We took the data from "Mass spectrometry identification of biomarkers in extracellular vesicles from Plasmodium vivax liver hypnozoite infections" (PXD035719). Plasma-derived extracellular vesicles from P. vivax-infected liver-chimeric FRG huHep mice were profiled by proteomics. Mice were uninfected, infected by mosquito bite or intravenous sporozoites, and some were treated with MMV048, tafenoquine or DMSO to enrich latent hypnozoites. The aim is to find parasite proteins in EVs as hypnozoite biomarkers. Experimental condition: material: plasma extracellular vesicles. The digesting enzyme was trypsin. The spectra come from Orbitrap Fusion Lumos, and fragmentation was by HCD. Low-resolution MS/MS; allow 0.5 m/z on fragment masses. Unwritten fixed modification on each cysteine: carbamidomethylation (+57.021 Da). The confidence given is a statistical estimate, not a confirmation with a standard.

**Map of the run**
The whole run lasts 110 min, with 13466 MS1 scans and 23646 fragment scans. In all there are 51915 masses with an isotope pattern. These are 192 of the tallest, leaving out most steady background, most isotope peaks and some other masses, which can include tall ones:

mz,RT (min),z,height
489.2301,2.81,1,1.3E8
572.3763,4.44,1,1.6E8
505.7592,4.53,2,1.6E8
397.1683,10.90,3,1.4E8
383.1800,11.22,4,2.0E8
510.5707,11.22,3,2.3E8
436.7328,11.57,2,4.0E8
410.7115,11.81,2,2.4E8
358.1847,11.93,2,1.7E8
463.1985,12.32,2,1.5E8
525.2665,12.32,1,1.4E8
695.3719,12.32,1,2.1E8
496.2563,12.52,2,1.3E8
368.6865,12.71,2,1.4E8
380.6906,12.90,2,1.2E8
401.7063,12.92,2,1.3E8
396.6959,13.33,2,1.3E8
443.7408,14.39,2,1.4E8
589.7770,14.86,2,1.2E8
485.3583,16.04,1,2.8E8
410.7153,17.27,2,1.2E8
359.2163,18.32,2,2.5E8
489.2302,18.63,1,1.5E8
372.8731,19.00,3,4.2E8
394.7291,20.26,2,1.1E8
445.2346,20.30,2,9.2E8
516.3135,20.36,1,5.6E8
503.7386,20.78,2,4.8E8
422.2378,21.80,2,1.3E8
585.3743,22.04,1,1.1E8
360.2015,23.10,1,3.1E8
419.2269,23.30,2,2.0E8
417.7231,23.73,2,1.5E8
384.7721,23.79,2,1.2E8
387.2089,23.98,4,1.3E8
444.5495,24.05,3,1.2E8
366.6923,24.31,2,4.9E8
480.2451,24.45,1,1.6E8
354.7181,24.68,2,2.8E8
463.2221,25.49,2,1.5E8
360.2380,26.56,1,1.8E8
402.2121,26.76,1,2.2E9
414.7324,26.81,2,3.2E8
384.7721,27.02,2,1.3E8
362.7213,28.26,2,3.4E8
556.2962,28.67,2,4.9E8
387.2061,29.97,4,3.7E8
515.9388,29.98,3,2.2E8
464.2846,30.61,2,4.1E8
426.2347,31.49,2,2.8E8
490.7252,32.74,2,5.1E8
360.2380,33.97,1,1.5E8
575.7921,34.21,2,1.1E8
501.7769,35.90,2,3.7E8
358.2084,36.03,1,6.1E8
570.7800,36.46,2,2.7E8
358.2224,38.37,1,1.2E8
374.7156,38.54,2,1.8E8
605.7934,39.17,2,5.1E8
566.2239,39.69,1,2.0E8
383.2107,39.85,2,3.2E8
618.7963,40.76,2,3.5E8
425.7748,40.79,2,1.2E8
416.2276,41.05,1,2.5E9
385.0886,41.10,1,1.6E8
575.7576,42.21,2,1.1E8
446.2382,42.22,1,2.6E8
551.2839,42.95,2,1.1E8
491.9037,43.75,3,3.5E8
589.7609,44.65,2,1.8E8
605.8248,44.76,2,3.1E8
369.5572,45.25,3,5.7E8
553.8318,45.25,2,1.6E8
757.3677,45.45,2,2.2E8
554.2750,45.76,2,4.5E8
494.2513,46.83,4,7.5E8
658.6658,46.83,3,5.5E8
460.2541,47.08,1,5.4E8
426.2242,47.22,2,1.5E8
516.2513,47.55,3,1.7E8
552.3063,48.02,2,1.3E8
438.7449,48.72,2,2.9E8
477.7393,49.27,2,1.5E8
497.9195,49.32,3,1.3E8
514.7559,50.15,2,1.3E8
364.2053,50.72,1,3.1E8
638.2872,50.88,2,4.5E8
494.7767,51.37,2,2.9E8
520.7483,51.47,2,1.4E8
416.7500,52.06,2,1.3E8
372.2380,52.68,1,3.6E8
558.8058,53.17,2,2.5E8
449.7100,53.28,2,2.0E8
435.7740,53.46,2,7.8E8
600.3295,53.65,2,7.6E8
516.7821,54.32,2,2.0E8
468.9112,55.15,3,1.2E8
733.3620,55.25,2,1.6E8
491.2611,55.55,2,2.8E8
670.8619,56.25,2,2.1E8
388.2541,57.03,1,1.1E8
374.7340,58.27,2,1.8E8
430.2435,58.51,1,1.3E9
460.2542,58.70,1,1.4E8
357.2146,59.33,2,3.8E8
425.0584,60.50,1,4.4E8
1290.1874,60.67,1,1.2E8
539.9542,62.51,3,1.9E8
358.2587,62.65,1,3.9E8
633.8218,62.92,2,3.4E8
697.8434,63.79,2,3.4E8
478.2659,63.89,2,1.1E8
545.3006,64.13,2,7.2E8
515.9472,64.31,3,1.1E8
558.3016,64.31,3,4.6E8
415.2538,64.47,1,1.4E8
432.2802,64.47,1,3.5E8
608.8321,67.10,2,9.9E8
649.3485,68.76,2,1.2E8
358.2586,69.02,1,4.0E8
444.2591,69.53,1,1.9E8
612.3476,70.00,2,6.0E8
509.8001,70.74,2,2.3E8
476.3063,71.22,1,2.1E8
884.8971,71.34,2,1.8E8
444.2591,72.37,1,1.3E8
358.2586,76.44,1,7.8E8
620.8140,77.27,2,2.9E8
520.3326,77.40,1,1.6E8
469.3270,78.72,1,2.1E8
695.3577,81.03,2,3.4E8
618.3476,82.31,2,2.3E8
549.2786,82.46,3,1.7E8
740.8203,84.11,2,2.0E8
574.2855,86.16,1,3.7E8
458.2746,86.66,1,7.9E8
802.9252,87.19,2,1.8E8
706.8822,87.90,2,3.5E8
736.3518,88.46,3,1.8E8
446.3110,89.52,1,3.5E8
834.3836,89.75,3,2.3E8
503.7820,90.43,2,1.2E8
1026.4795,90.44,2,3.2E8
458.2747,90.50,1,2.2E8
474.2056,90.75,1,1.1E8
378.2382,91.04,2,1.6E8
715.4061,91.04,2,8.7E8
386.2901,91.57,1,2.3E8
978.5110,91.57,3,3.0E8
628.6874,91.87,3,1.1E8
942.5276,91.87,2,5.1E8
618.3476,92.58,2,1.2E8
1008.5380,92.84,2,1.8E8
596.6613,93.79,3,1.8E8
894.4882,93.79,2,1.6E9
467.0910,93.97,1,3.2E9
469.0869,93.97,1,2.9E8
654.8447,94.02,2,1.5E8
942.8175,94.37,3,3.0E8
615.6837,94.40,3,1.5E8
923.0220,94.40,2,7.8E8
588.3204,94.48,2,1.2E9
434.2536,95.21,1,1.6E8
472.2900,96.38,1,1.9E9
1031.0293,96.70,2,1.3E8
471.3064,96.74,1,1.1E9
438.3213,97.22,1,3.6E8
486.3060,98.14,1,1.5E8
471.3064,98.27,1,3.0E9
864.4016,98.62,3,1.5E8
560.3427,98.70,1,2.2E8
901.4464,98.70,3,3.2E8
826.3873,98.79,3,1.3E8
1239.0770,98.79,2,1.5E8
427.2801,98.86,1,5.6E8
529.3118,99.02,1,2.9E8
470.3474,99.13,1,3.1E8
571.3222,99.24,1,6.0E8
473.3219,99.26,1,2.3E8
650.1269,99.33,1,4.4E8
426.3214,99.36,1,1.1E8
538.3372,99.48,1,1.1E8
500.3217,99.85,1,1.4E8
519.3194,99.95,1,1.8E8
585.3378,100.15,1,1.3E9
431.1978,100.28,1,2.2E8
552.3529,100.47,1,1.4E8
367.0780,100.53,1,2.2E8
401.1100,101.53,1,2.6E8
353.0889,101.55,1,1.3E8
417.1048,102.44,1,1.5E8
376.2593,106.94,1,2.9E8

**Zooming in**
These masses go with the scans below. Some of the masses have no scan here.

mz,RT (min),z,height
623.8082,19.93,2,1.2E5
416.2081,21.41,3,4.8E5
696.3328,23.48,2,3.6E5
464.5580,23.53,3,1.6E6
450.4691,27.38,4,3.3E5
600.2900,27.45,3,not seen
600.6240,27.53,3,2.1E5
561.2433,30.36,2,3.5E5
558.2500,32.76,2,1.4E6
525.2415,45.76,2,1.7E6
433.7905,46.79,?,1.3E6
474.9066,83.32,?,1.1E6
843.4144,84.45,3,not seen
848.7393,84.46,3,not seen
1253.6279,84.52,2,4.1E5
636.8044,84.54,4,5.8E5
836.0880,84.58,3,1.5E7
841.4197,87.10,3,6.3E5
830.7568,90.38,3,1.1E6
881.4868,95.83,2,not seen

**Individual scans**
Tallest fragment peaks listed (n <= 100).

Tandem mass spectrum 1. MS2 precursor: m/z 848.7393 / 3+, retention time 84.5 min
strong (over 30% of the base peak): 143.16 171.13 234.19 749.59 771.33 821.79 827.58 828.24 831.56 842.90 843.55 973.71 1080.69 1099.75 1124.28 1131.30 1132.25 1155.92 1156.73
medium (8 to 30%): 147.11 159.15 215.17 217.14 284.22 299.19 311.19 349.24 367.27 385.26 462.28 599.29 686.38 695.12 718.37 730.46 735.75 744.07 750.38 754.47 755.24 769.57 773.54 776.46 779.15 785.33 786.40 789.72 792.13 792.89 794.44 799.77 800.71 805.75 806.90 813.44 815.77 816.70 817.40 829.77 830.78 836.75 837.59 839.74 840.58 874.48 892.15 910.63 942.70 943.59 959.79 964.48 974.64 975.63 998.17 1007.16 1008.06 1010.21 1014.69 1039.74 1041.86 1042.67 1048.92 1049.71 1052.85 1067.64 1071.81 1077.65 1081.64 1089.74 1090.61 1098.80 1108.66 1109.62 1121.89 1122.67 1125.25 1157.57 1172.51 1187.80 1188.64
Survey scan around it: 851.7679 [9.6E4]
Fragment matches:
y1 147.11
y2 234.19
y3 349.24
y4 462.28
y5 599.29
y19^2 1007.16
y20^2 1080.69
y21^2 1131.30
y22^2 1187.80
b2 171.13
b3 284.22
b4 385.26
b15^2 794.44
b19^2 973.71
b21^2 1098.80
b22^2 1155.92
y2-17 217.14
b4-18 367.27
a2 143.16
prec-18^3 842.90
Match: GLLTFETSSALGPQM(+15.99)SATVHLDSK with a potassium ion in place of a proton (+37.956 Da) (unlocalised)
Confidence: 0.85
Other possibilities: another sequence or form 0.15

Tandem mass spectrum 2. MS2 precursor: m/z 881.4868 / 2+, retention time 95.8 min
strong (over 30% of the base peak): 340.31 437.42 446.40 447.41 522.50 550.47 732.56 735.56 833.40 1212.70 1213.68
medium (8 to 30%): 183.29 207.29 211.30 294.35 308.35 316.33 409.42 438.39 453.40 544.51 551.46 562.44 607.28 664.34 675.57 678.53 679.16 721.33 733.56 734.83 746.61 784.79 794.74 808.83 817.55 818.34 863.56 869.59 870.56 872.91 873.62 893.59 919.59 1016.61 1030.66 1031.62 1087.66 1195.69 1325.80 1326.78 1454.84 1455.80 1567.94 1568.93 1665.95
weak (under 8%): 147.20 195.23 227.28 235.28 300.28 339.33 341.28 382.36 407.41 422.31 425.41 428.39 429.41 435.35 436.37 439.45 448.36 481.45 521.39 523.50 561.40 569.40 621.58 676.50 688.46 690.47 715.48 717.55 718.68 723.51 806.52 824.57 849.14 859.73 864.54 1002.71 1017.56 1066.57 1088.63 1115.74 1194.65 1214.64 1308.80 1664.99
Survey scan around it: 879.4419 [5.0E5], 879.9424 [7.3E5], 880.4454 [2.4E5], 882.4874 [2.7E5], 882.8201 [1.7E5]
Fragment matches:
y1 147.20
y2 294.35
y3 407.41
y4 521.39
y6 675.57
y7 732.56
y8 869.59
y8^2 435.35
y9 1016.61
y10 1115.74
y11 1212.70
y11^2 607.28
y12 1325.80
y13 1454.84
y14 1567.94
y14^2 784.79
y15 1664.99
y15^2 833.40
b2 195.23
b3 308.35
b4 437.42
b5 550.47
b7 746.61
b8 893.59
b9 1030.66
b10 1087.66
b10^2 544.51
b13^2 678.53
y5-17 561.40
y7-17 715.48
y11-17 1195.69
y12-17 1308.80
a4 409.42
a5 522.50
a7 718.68
a9 1002.71
prec-18^2 872.91
b4 isotope 438.39
b5 isotope 551.46
y6 isotope 676.50
y7 isotope 733.56
y8 isotope 870.56
y9 isotope 1017.56
b9 isotope 1031.62
b10 isotope 1088.63
y11 isotope 1213.68
y12 isotope 1326.78
y13 isotope 1455.80
y14 isotope 1568.93
y15 isotope 1665.95
Match: PPLELPVFHGPGNLFK
Confidence: 0.99

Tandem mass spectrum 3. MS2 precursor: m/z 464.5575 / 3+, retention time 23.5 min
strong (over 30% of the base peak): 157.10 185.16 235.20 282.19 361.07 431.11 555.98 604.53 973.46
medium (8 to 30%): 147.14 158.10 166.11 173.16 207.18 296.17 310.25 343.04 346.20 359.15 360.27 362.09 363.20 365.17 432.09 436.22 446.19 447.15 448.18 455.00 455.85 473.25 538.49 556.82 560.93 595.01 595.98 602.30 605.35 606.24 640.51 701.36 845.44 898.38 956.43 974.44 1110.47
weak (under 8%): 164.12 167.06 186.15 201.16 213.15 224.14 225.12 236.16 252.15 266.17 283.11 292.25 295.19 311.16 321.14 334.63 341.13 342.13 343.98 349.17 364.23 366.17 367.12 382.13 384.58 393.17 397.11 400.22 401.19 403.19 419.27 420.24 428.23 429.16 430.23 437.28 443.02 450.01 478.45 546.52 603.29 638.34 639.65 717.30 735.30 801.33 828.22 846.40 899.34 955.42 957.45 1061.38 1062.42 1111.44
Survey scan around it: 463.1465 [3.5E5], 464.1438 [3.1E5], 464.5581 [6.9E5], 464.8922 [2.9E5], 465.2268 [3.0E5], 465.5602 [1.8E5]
Fragment matches:
y1 147.14
y2 310.25
y3 473.25
y4 602.30
y5 717.30
y5^2 359.15
y6 845.44
y7 973.46
y8 1110.47
y8^2 555.98
y9^2 604.53
b2 185.16
b3 282.19
b4 419.27
y7-18 955.42
y7-17 956.43
a2 157.10
y4 isotope 603.29
y6 isotope 846.40
y7-17 isotope 957.45
y7 isotope 974.44
Match: LAPHQQDEYYK
Confidence: 0.99

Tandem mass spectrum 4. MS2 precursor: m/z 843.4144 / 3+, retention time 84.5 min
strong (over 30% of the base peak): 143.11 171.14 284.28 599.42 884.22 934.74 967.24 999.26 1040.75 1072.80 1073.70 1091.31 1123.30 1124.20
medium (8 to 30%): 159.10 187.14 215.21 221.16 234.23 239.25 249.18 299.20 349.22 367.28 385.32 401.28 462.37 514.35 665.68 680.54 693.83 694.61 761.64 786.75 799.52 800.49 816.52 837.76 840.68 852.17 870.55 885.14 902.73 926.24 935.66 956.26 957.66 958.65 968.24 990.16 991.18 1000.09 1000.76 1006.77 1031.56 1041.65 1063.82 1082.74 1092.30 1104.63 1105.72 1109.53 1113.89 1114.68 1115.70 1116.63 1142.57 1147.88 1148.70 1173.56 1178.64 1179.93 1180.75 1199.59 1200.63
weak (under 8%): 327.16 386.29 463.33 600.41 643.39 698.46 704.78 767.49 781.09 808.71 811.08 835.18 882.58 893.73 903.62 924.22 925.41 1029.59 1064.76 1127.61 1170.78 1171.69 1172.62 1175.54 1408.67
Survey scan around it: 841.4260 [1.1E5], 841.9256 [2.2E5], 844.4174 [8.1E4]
Fragment matches: none made
Match: no reliable match

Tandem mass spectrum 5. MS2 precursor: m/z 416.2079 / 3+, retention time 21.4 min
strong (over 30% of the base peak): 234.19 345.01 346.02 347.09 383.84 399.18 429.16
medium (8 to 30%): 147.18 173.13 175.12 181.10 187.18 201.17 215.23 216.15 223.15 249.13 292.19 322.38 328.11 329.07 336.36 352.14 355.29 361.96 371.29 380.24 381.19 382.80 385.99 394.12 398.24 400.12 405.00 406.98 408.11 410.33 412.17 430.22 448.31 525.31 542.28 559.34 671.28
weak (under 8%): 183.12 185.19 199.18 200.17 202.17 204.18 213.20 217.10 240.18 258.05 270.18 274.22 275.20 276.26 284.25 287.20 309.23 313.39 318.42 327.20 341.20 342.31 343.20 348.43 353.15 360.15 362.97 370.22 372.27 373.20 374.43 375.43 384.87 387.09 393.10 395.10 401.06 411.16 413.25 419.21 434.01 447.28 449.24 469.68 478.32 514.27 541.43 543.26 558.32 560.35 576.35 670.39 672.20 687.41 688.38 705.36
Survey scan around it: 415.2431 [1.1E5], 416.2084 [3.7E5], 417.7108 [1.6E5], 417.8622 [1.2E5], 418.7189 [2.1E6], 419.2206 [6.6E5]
Fragment matches:
y1 147.18
y2 234.19
y4 448.31
y5 576.35
y6 705.36
b2 292.19
b3 429.16
b3^2 215.23
b5 671.28
b5^2 336.36
y2-18 216.15
y5-17 559.34
b3-17 412.17
b4 or y9^2 542.28
b3 isotope 430.22
y4 isotope 449.24
y5-17 isotope 560.35
b5 isotope 672.20
Match: M(+31.99)QHLEQTLSK
Confidence: 0.90

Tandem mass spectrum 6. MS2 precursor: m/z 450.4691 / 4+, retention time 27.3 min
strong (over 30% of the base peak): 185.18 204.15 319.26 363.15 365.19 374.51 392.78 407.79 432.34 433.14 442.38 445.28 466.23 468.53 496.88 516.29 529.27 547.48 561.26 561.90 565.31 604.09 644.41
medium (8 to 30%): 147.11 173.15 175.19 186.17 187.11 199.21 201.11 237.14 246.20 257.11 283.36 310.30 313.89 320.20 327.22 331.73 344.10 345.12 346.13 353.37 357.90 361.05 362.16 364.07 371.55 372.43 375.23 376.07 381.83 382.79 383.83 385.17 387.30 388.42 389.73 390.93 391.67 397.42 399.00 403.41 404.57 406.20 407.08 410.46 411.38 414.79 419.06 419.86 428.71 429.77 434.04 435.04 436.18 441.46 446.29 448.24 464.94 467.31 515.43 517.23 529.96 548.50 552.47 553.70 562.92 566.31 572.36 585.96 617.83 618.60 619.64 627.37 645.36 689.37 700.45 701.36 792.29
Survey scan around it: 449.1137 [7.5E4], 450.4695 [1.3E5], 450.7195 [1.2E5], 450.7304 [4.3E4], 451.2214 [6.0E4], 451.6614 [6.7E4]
Fragment matches:
y1 147.11
y2 204.15
y3 319.26
y4 466.23
y5 565.31
y8^2 433.14
b2 237.14
b7^2 468.53
b8^2 496.88
b9^2 561.26
b10^2 617.83
y2-17 187.11
y4-18 448.24
b3-18 375.23
a3 365.19
y4 isotope 467.31
y5 isotope 566.31
Match: HVRM(+15.99)EHEGEIVFDGK
Confidence: 0.98

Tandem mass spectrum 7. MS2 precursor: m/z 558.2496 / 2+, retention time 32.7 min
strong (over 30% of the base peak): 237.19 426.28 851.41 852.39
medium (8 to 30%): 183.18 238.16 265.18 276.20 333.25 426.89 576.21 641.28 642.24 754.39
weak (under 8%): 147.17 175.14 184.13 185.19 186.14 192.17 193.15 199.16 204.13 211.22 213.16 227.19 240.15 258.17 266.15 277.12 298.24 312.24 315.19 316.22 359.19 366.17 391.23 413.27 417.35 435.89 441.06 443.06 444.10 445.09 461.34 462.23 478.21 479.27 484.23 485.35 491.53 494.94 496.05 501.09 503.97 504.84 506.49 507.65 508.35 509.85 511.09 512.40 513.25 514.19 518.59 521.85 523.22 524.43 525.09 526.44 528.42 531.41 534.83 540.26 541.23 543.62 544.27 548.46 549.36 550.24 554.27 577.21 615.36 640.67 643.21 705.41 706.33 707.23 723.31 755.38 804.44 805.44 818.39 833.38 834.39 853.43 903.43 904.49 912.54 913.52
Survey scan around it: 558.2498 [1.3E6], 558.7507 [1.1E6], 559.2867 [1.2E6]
Fragment matches:
y1 147.17
y2 276.20
y4 554.27
y5 641.28
y6 754.39
y7 851.41
y7^2 426.28
b2 265.18
y2-18 258.17
y7-18 833.38
a2 237.19
y5 isotope 642.24
y6 isotope 755.38
y7 isotope 852.39
Match: TYPISM(+31.99)DEK
Confidence: 0.90

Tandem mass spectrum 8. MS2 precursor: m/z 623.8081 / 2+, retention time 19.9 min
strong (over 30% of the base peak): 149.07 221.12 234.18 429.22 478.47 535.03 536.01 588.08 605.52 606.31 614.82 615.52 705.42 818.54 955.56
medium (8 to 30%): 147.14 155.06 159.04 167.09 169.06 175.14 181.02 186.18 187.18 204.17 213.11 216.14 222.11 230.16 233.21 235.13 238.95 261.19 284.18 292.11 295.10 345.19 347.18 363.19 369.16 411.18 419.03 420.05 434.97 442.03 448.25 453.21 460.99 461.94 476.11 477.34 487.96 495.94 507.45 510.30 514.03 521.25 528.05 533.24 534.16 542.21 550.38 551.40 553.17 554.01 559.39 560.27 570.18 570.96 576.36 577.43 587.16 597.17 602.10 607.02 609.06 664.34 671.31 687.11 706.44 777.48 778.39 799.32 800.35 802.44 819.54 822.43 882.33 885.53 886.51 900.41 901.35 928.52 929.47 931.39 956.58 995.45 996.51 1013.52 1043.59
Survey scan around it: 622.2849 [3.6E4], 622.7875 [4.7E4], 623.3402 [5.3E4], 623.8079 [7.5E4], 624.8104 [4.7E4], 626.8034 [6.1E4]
Same neutral mass as scan 5, at another charge, but 2 min earlier. The peaks in common include scan 5's b2, b3, b5, y1, y2, y4, y5 and y6.
Fragment matches:
y1 147.14
y2 234.18
y3 347.18
y4 448.25
y5 576.36
y6 705.42
y7 818.54
y8 955.56
y8^2 478.47
b2 292.11
b3 429.22
b4 542.21
b5 671.31
b6 799.32
b7 900.41
b8 1013.52
y2-18 216.14
y5-17 559.39
b3-18 411.18
b8-18 995.45
prec-18^2 614.82
y6 isotope 706.44
y7 isotope 819.54
b7 isotope 901.35
y8 isotope 956.58
Match: M(+31.99)QHLEQTLSK
Confidence: 0.75
Other possibilities: another sequence or form 0.25

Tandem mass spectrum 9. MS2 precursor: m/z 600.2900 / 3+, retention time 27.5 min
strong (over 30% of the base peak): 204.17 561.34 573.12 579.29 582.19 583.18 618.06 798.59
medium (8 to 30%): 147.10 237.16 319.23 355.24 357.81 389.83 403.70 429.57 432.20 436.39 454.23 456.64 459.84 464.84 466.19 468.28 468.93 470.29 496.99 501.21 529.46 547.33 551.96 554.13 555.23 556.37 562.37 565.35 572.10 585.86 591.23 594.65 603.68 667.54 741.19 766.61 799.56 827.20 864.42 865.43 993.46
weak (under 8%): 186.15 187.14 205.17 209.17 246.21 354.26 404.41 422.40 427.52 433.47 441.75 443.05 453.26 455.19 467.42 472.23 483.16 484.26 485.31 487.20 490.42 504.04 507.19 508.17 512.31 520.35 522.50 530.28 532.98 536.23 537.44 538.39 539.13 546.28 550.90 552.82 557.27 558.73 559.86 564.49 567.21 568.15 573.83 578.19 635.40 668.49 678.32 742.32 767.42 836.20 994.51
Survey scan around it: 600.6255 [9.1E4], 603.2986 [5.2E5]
The same neutral mass as scan 6, in a different charge state and at about the same time. Recurring here: scan 6's b8^2, b9^2, b10^2, y1, y2, y3, y4 and y5.
Fragment matches:
y1 147.10
y2 204.17
y3 319.23
y4 466.19
y5 565.35
y6 678.32
y8 864.42
y9 993.46
b2 237.16
b6^2 403.70
b7^2 468.28
b8^2 496.99
b9^2 561.34
b10^2 618.06
b11^2 667.54
b12^2 741.19
b13^2 798.59
b14^2 827.20
y2-18 186.15
y5-18 547.33
a2 209.17
prec-18^3 594.65
y8 isotope 865.43
y9 isotope 994.51
Match: HVRM(+15.99)EHEGEIVFDGK
Confidence: 0.98

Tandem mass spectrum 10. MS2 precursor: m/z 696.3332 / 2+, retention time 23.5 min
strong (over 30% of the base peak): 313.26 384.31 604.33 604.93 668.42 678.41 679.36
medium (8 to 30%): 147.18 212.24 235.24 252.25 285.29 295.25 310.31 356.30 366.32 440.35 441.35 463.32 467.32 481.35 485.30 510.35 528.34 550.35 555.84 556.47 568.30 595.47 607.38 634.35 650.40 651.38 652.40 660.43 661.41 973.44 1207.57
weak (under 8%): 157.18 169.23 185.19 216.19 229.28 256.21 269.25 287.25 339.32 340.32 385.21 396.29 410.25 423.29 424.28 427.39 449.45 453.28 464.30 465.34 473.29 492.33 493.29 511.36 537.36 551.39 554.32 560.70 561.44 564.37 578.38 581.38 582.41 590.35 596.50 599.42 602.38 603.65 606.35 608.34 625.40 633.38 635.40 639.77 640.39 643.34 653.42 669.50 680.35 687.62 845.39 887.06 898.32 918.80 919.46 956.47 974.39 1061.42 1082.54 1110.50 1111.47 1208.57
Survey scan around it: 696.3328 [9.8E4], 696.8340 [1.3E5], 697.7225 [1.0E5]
Same neutral mass as scan 3, in a different charge state and at about the same time. The peaks in common include that scan's y2, y3, y4, y6, y7, y8, y8^2 and y9^2.
Fragment matches:
y1 147.18
y2 310.31
y3 473.29
y4 602.38
y6 845.39
y7 973.44
y8 1110.50
y8^2 555.84
y9 1207.57
y9^2 604.33
b2 185.19
b8 919.46
b9 1082.54
y7-17 956.47
y9-18^2 595.47
a2 157.18
y7 isotope 974.39
y8 isotope 1111.47
y9 isotope 1208.57
Match: LAPHQQDEYYK
Confidence: 0.90

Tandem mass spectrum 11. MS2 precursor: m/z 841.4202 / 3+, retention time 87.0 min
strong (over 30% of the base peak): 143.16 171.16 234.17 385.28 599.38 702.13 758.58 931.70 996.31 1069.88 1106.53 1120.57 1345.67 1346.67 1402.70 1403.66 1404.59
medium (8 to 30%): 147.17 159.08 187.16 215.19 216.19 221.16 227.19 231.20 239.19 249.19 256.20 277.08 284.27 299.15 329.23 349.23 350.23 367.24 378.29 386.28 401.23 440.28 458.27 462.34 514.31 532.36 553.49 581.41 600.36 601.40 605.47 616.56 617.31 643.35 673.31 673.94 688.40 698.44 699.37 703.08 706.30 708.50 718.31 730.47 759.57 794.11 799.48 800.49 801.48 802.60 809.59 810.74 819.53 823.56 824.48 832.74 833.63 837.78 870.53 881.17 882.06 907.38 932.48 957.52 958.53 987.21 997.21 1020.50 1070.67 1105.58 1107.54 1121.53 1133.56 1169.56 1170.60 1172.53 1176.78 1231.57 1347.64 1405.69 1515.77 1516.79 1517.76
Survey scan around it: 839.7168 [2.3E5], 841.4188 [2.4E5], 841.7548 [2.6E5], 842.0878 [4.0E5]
Against scan 1, this peptide measures about 21.96 Da lighter. Recurring here: that scan's b2, b3, b4, y1, y2, y3, y4 and y5. Moved by the same mass, divided by the ion's charge: that scan's y19^2 to 996.31, y20^2 to 1069.88, y22^2 to 1176.78.
Fragment matches:
y1 147.17
y2 234.17
y3 349.23
y4 462.34
y5 599.38
y6 698.44
y7 799.48
y8 870.53
y9 957.52
y10 1120.57
y12 1345.67
y12^2 673.31
y13 1402.70
y14 1515.77
y14^2 758.58
y15^2 794.11
y16^2 837.78
y17^2 881.17
y18^2 931.70
y19^2 996.31
y20^2 1069.88
y22^2 1176.78
b2 171.16
b3 284.27
b4 385.28
b5 532.36
y11-17 1231.57
b4-18 367.24
b5-18 514.31
b6-18 643.35
a2 143.16
a3 256.20
b14^2 or y13^2 702.13
y5 isotope 600.36
y9 isotope 958.53
y10 isotope 1121.53
y13 isotope 1403.66
y14 isotope 1516.79
Match: GLLTFETSSALGPQM(+31.99)SATVHLDSK
Confidence: 0.90

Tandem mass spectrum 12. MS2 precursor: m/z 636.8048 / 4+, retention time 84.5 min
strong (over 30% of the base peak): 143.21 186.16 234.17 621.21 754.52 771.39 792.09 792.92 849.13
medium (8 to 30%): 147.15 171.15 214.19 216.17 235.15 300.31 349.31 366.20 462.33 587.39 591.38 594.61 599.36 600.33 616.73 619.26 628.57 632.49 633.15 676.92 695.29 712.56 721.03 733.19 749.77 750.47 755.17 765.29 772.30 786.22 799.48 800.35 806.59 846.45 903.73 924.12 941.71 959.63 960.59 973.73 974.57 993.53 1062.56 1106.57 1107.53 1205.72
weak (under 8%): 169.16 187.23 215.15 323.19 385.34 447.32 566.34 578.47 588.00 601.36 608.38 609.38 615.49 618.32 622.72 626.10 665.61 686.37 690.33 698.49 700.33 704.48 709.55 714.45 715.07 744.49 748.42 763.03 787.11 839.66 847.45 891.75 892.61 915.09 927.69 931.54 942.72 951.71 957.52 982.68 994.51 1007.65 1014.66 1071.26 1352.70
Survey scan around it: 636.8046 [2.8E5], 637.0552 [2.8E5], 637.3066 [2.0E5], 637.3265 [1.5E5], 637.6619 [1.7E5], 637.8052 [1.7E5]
Fragment matches: none made
Match: none found

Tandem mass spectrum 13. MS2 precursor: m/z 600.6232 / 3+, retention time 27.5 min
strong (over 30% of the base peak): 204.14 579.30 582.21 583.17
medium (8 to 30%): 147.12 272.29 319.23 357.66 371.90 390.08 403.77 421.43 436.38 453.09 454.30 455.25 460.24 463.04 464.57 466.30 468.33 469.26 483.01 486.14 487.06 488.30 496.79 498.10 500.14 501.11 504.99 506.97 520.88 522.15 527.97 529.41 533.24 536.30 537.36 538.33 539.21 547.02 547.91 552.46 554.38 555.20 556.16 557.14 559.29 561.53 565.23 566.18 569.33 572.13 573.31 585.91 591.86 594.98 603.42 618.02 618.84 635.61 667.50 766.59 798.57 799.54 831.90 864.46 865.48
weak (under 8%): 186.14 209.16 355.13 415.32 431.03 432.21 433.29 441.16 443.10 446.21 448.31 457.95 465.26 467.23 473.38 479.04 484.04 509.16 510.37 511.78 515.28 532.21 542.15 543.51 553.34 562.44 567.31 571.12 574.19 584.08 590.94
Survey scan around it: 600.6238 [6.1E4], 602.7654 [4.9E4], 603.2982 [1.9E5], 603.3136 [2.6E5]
Fragment matches:
y1 147.12
y2 204.14
y3 319.23
y4 466.30
y5 565.23
y8 864.46
b7^2 468.33
b8^2 496.79
b9^2 561.53
b10^2 618.02
b11^2 667.50
b13^2 798.57
y2-18 186.14
y4-18 448.31
a2 209.16
y5 isotope 566.18
Match: HVRM(+15.99)EHEGEIVFDGK as its M+1 isotope
Confidence: 0.98

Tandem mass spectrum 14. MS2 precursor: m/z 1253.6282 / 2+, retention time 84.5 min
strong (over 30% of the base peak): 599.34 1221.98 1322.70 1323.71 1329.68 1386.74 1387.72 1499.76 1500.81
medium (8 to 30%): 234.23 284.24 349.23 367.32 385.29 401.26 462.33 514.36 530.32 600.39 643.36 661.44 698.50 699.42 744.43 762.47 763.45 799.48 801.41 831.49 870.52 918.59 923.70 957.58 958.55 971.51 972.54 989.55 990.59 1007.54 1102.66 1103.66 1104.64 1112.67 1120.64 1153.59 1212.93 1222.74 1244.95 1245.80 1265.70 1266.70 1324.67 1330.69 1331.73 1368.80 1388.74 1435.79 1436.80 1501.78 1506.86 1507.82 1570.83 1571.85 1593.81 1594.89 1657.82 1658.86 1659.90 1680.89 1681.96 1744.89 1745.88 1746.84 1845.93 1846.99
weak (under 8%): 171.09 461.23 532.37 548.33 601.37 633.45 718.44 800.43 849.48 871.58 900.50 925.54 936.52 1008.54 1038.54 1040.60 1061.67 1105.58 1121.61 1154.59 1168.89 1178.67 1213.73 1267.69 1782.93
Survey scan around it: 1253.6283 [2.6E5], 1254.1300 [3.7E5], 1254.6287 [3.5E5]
Against scan 1, the neutral mass is about 37.95 Da lighter. Recurring here: scan 1's b2, b3, b4, y2, y3, y4 and y5. Shifted by that mass, divided by the ion's charge: scan 1's y20^2 to 1061.67, y22^2 to 1168.89.
Fragment matches:
y2 234.23
y3 349.23
y4 462.33
y5 599.34
y6 698.50
y7 799.48
y8 870.52
y9 957.58
y12 1329.68
y13 1386.74
y14 1499.76
y15 1570.83
y16 1657.82
y17 1744.89
y18 1845.93
y18^2 923.70
y20^2 1061.67
y22^2 1168.89
b2 171.09
b3 284.24
b4 385.29
b5 532.37
b6 661.44
b7 762.47
b8 849.48
b9 936.52
b10 1007.54
b11 1120.64
b4-18 367.32
b5-18 514.36
b6-18 643.36
b7-18 744.43
b8-18 831.49
b9-18 918.59
b10-18 989.55
b11-18 1102.66
a6 633.45
prec-18^2 1244.95
y5 isotope 600.39
y6 isotope 699.42
y7 isotope 800.43
y9 isotope 958.55
b10-18 isotope 990.59
b10 isotope 1008.54
b11-18 isotope 1103.66
b11 isotope 1121.61
y12 isotope 1330.69
y13 isotope 1387.72
y14 isotope 1500.81
y15 isotope 1571.85
y16 isotope 1658.86
y17 isotope 1745.88
y18 isotope 1846.99
Match: GLLTFETSSALGPQM(+15.99)SATVHLDSK
Confidence: 0.99

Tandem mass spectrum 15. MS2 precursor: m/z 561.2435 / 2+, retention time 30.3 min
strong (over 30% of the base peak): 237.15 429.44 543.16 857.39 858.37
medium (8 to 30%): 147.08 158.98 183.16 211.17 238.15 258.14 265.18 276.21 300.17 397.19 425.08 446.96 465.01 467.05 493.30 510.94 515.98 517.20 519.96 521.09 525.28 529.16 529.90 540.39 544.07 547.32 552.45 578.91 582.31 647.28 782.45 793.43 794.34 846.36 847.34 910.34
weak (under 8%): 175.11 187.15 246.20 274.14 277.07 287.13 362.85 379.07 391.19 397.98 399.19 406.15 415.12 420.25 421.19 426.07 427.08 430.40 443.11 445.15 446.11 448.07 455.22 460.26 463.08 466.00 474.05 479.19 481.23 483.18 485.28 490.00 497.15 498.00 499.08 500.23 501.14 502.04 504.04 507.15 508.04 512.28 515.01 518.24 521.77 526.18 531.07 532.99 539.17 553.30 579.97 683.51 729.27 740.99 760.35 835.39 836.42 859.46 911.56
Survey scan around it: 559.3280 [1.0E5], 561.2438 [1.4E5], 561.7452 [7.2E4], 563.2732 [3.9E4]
Compared with scan 7, the neutral mass is about 5.99 Da heavier. The peaks in common include that scan's b2, y1 and y2. Moved by the same mass, divided by the ion's charge: that scan's y5 to 647.28, y6 to 760.35, y7 to 857.39, y7^2 to 429.44.
Fragment matches:
y1 147.08
y2 276.21
y5 647.28
y6 760.35
y7 857.39
y7^2 429.44
y8^2 510.94
b2 265.18
b7 846.36
y2-18 258.14
y4-17 543.16
a2 237.15
prec-18^2 552.45
b7 isotope 847.34
y7 isotope 858.37
Match: TYPISM(+15.99)DEK, carrying a sodium ion in place of a proton (+21.982 Da) at an undetermined site
Confidence: 0.90

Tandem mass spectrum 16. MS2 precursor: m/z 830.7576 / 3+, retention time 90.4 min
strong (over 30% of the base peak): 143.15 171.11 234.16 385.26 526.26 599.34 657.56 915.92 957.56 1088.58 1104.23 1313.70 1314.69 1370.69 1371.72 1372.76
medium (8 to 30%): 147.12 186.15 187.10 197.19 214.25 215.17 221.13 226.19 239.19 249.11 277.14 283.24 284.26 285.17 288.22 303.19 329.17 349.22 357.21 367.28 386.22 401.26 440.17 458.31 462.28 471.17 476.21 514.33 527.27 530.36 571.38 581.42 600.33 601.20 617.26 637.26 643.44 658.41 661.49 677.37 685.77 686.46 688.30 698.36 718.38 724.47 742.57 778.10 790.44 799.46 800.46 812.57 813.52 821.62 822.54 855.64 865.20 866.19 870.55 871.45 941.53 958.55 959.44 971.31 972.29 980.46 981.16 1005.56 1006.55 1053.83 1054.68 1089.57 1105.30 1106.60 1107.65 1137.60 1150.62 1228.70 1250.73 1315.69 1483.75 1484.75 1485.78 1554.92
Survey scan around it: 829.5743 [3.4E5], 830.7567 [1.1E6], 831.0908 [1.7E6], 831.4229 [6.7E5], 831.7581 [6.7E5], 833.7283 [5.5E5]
Against scan 14, the neutral mass is about 15.99 Da lighter. Shared peaks include scan 14's y2, y3, y4, y5, y6, y7, y8 and y9. Moved by the same mass, divided by the ion's charge: that scan's y12 to 1313.70, y13 to 1370.69, y14 to 1483.75, y15 to 1554.92, y18^2 to 915.92.
Fragment matches:
y1 147.12
y2 234.16
y3 349.22
y4 462.28
y5 599.34
y6 698.36
y7 799.46
y8 870.55
y9 957.56
y10 1088.58
y12 1313.70
y12^2 657.56
y13 1370.69
y13^2 685.77
y14 1483.75
y14^2 742.57
y15 1554.92
y15^2 778.10
y16^2 821.62
y17^2 865.20
y18^2 915.92
y19^2 980.46
y20^2 1053.83
y21^2 1104.23
b2 171.11
b3 284.26
b4 385.26
b6 661.49
b4-18 367.28
b5-18 514.33
a2 143.15
b4 isotope 386.22
y5 isotope 600.33
y7 isotope 800.46
y8 isotope 871.45
y9 isotope 958.55
y10 isotope 1089.57
y12 isotope 1314.69
y13 isotope 1371.72
y14 isotope 1484.75
Match: GLLTFETSSALGPQMSATVHLDSK
Confidence: 0.99

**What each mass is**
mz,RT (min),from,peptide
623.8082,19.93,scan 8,M(+31.99)QHLEQTLSK (uncertain)
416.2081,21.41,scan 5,M(+31.99)QHLEQTLSK
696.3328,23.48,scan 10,LAPHQQDEYYK
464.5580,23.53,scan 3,LAPHQQDEYYK
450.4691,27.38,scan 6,HVRM(+15.99)EHEGEIVFDGK
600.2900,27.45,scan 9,HVRM(+15.99)EHEGEIVFDGK
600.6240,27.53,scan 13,HVRM(+15.99)EHEGEIVFDGK as its M+1 isotope
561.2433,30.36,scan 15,TYPISM(+15.99)DEK with a sodium ion in place of a proton (+21.982 Da) (unlocalised)
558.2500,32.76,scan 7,TYPISM(+31.99)DEK
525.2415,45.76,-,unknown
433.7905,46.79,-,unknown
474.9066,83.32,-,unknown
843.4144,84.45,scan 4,unknown
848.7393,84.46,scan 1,"GLLTFETSSALGPQM(+15.99)SATVHLDSK and a potassium ion in place of a proton (+37.956 Da), position not fixed by the fragments"
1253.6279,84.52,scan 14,GLLTFETSSALGPQM(+15.99)SATVHLDSK
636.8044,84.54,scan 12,unknown
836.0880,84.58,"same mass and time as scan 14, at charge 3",GLLTFETSSALGPQM(+15.99)SATVHLDSK
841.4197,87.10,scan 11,GLLTFETSSALGPQM(+31.99)SATVHLDSK
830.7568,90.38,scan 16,GLLTFETSSALGPQMSATVHLDSK
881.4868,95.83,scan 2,PPLELPVFHGPGNLFK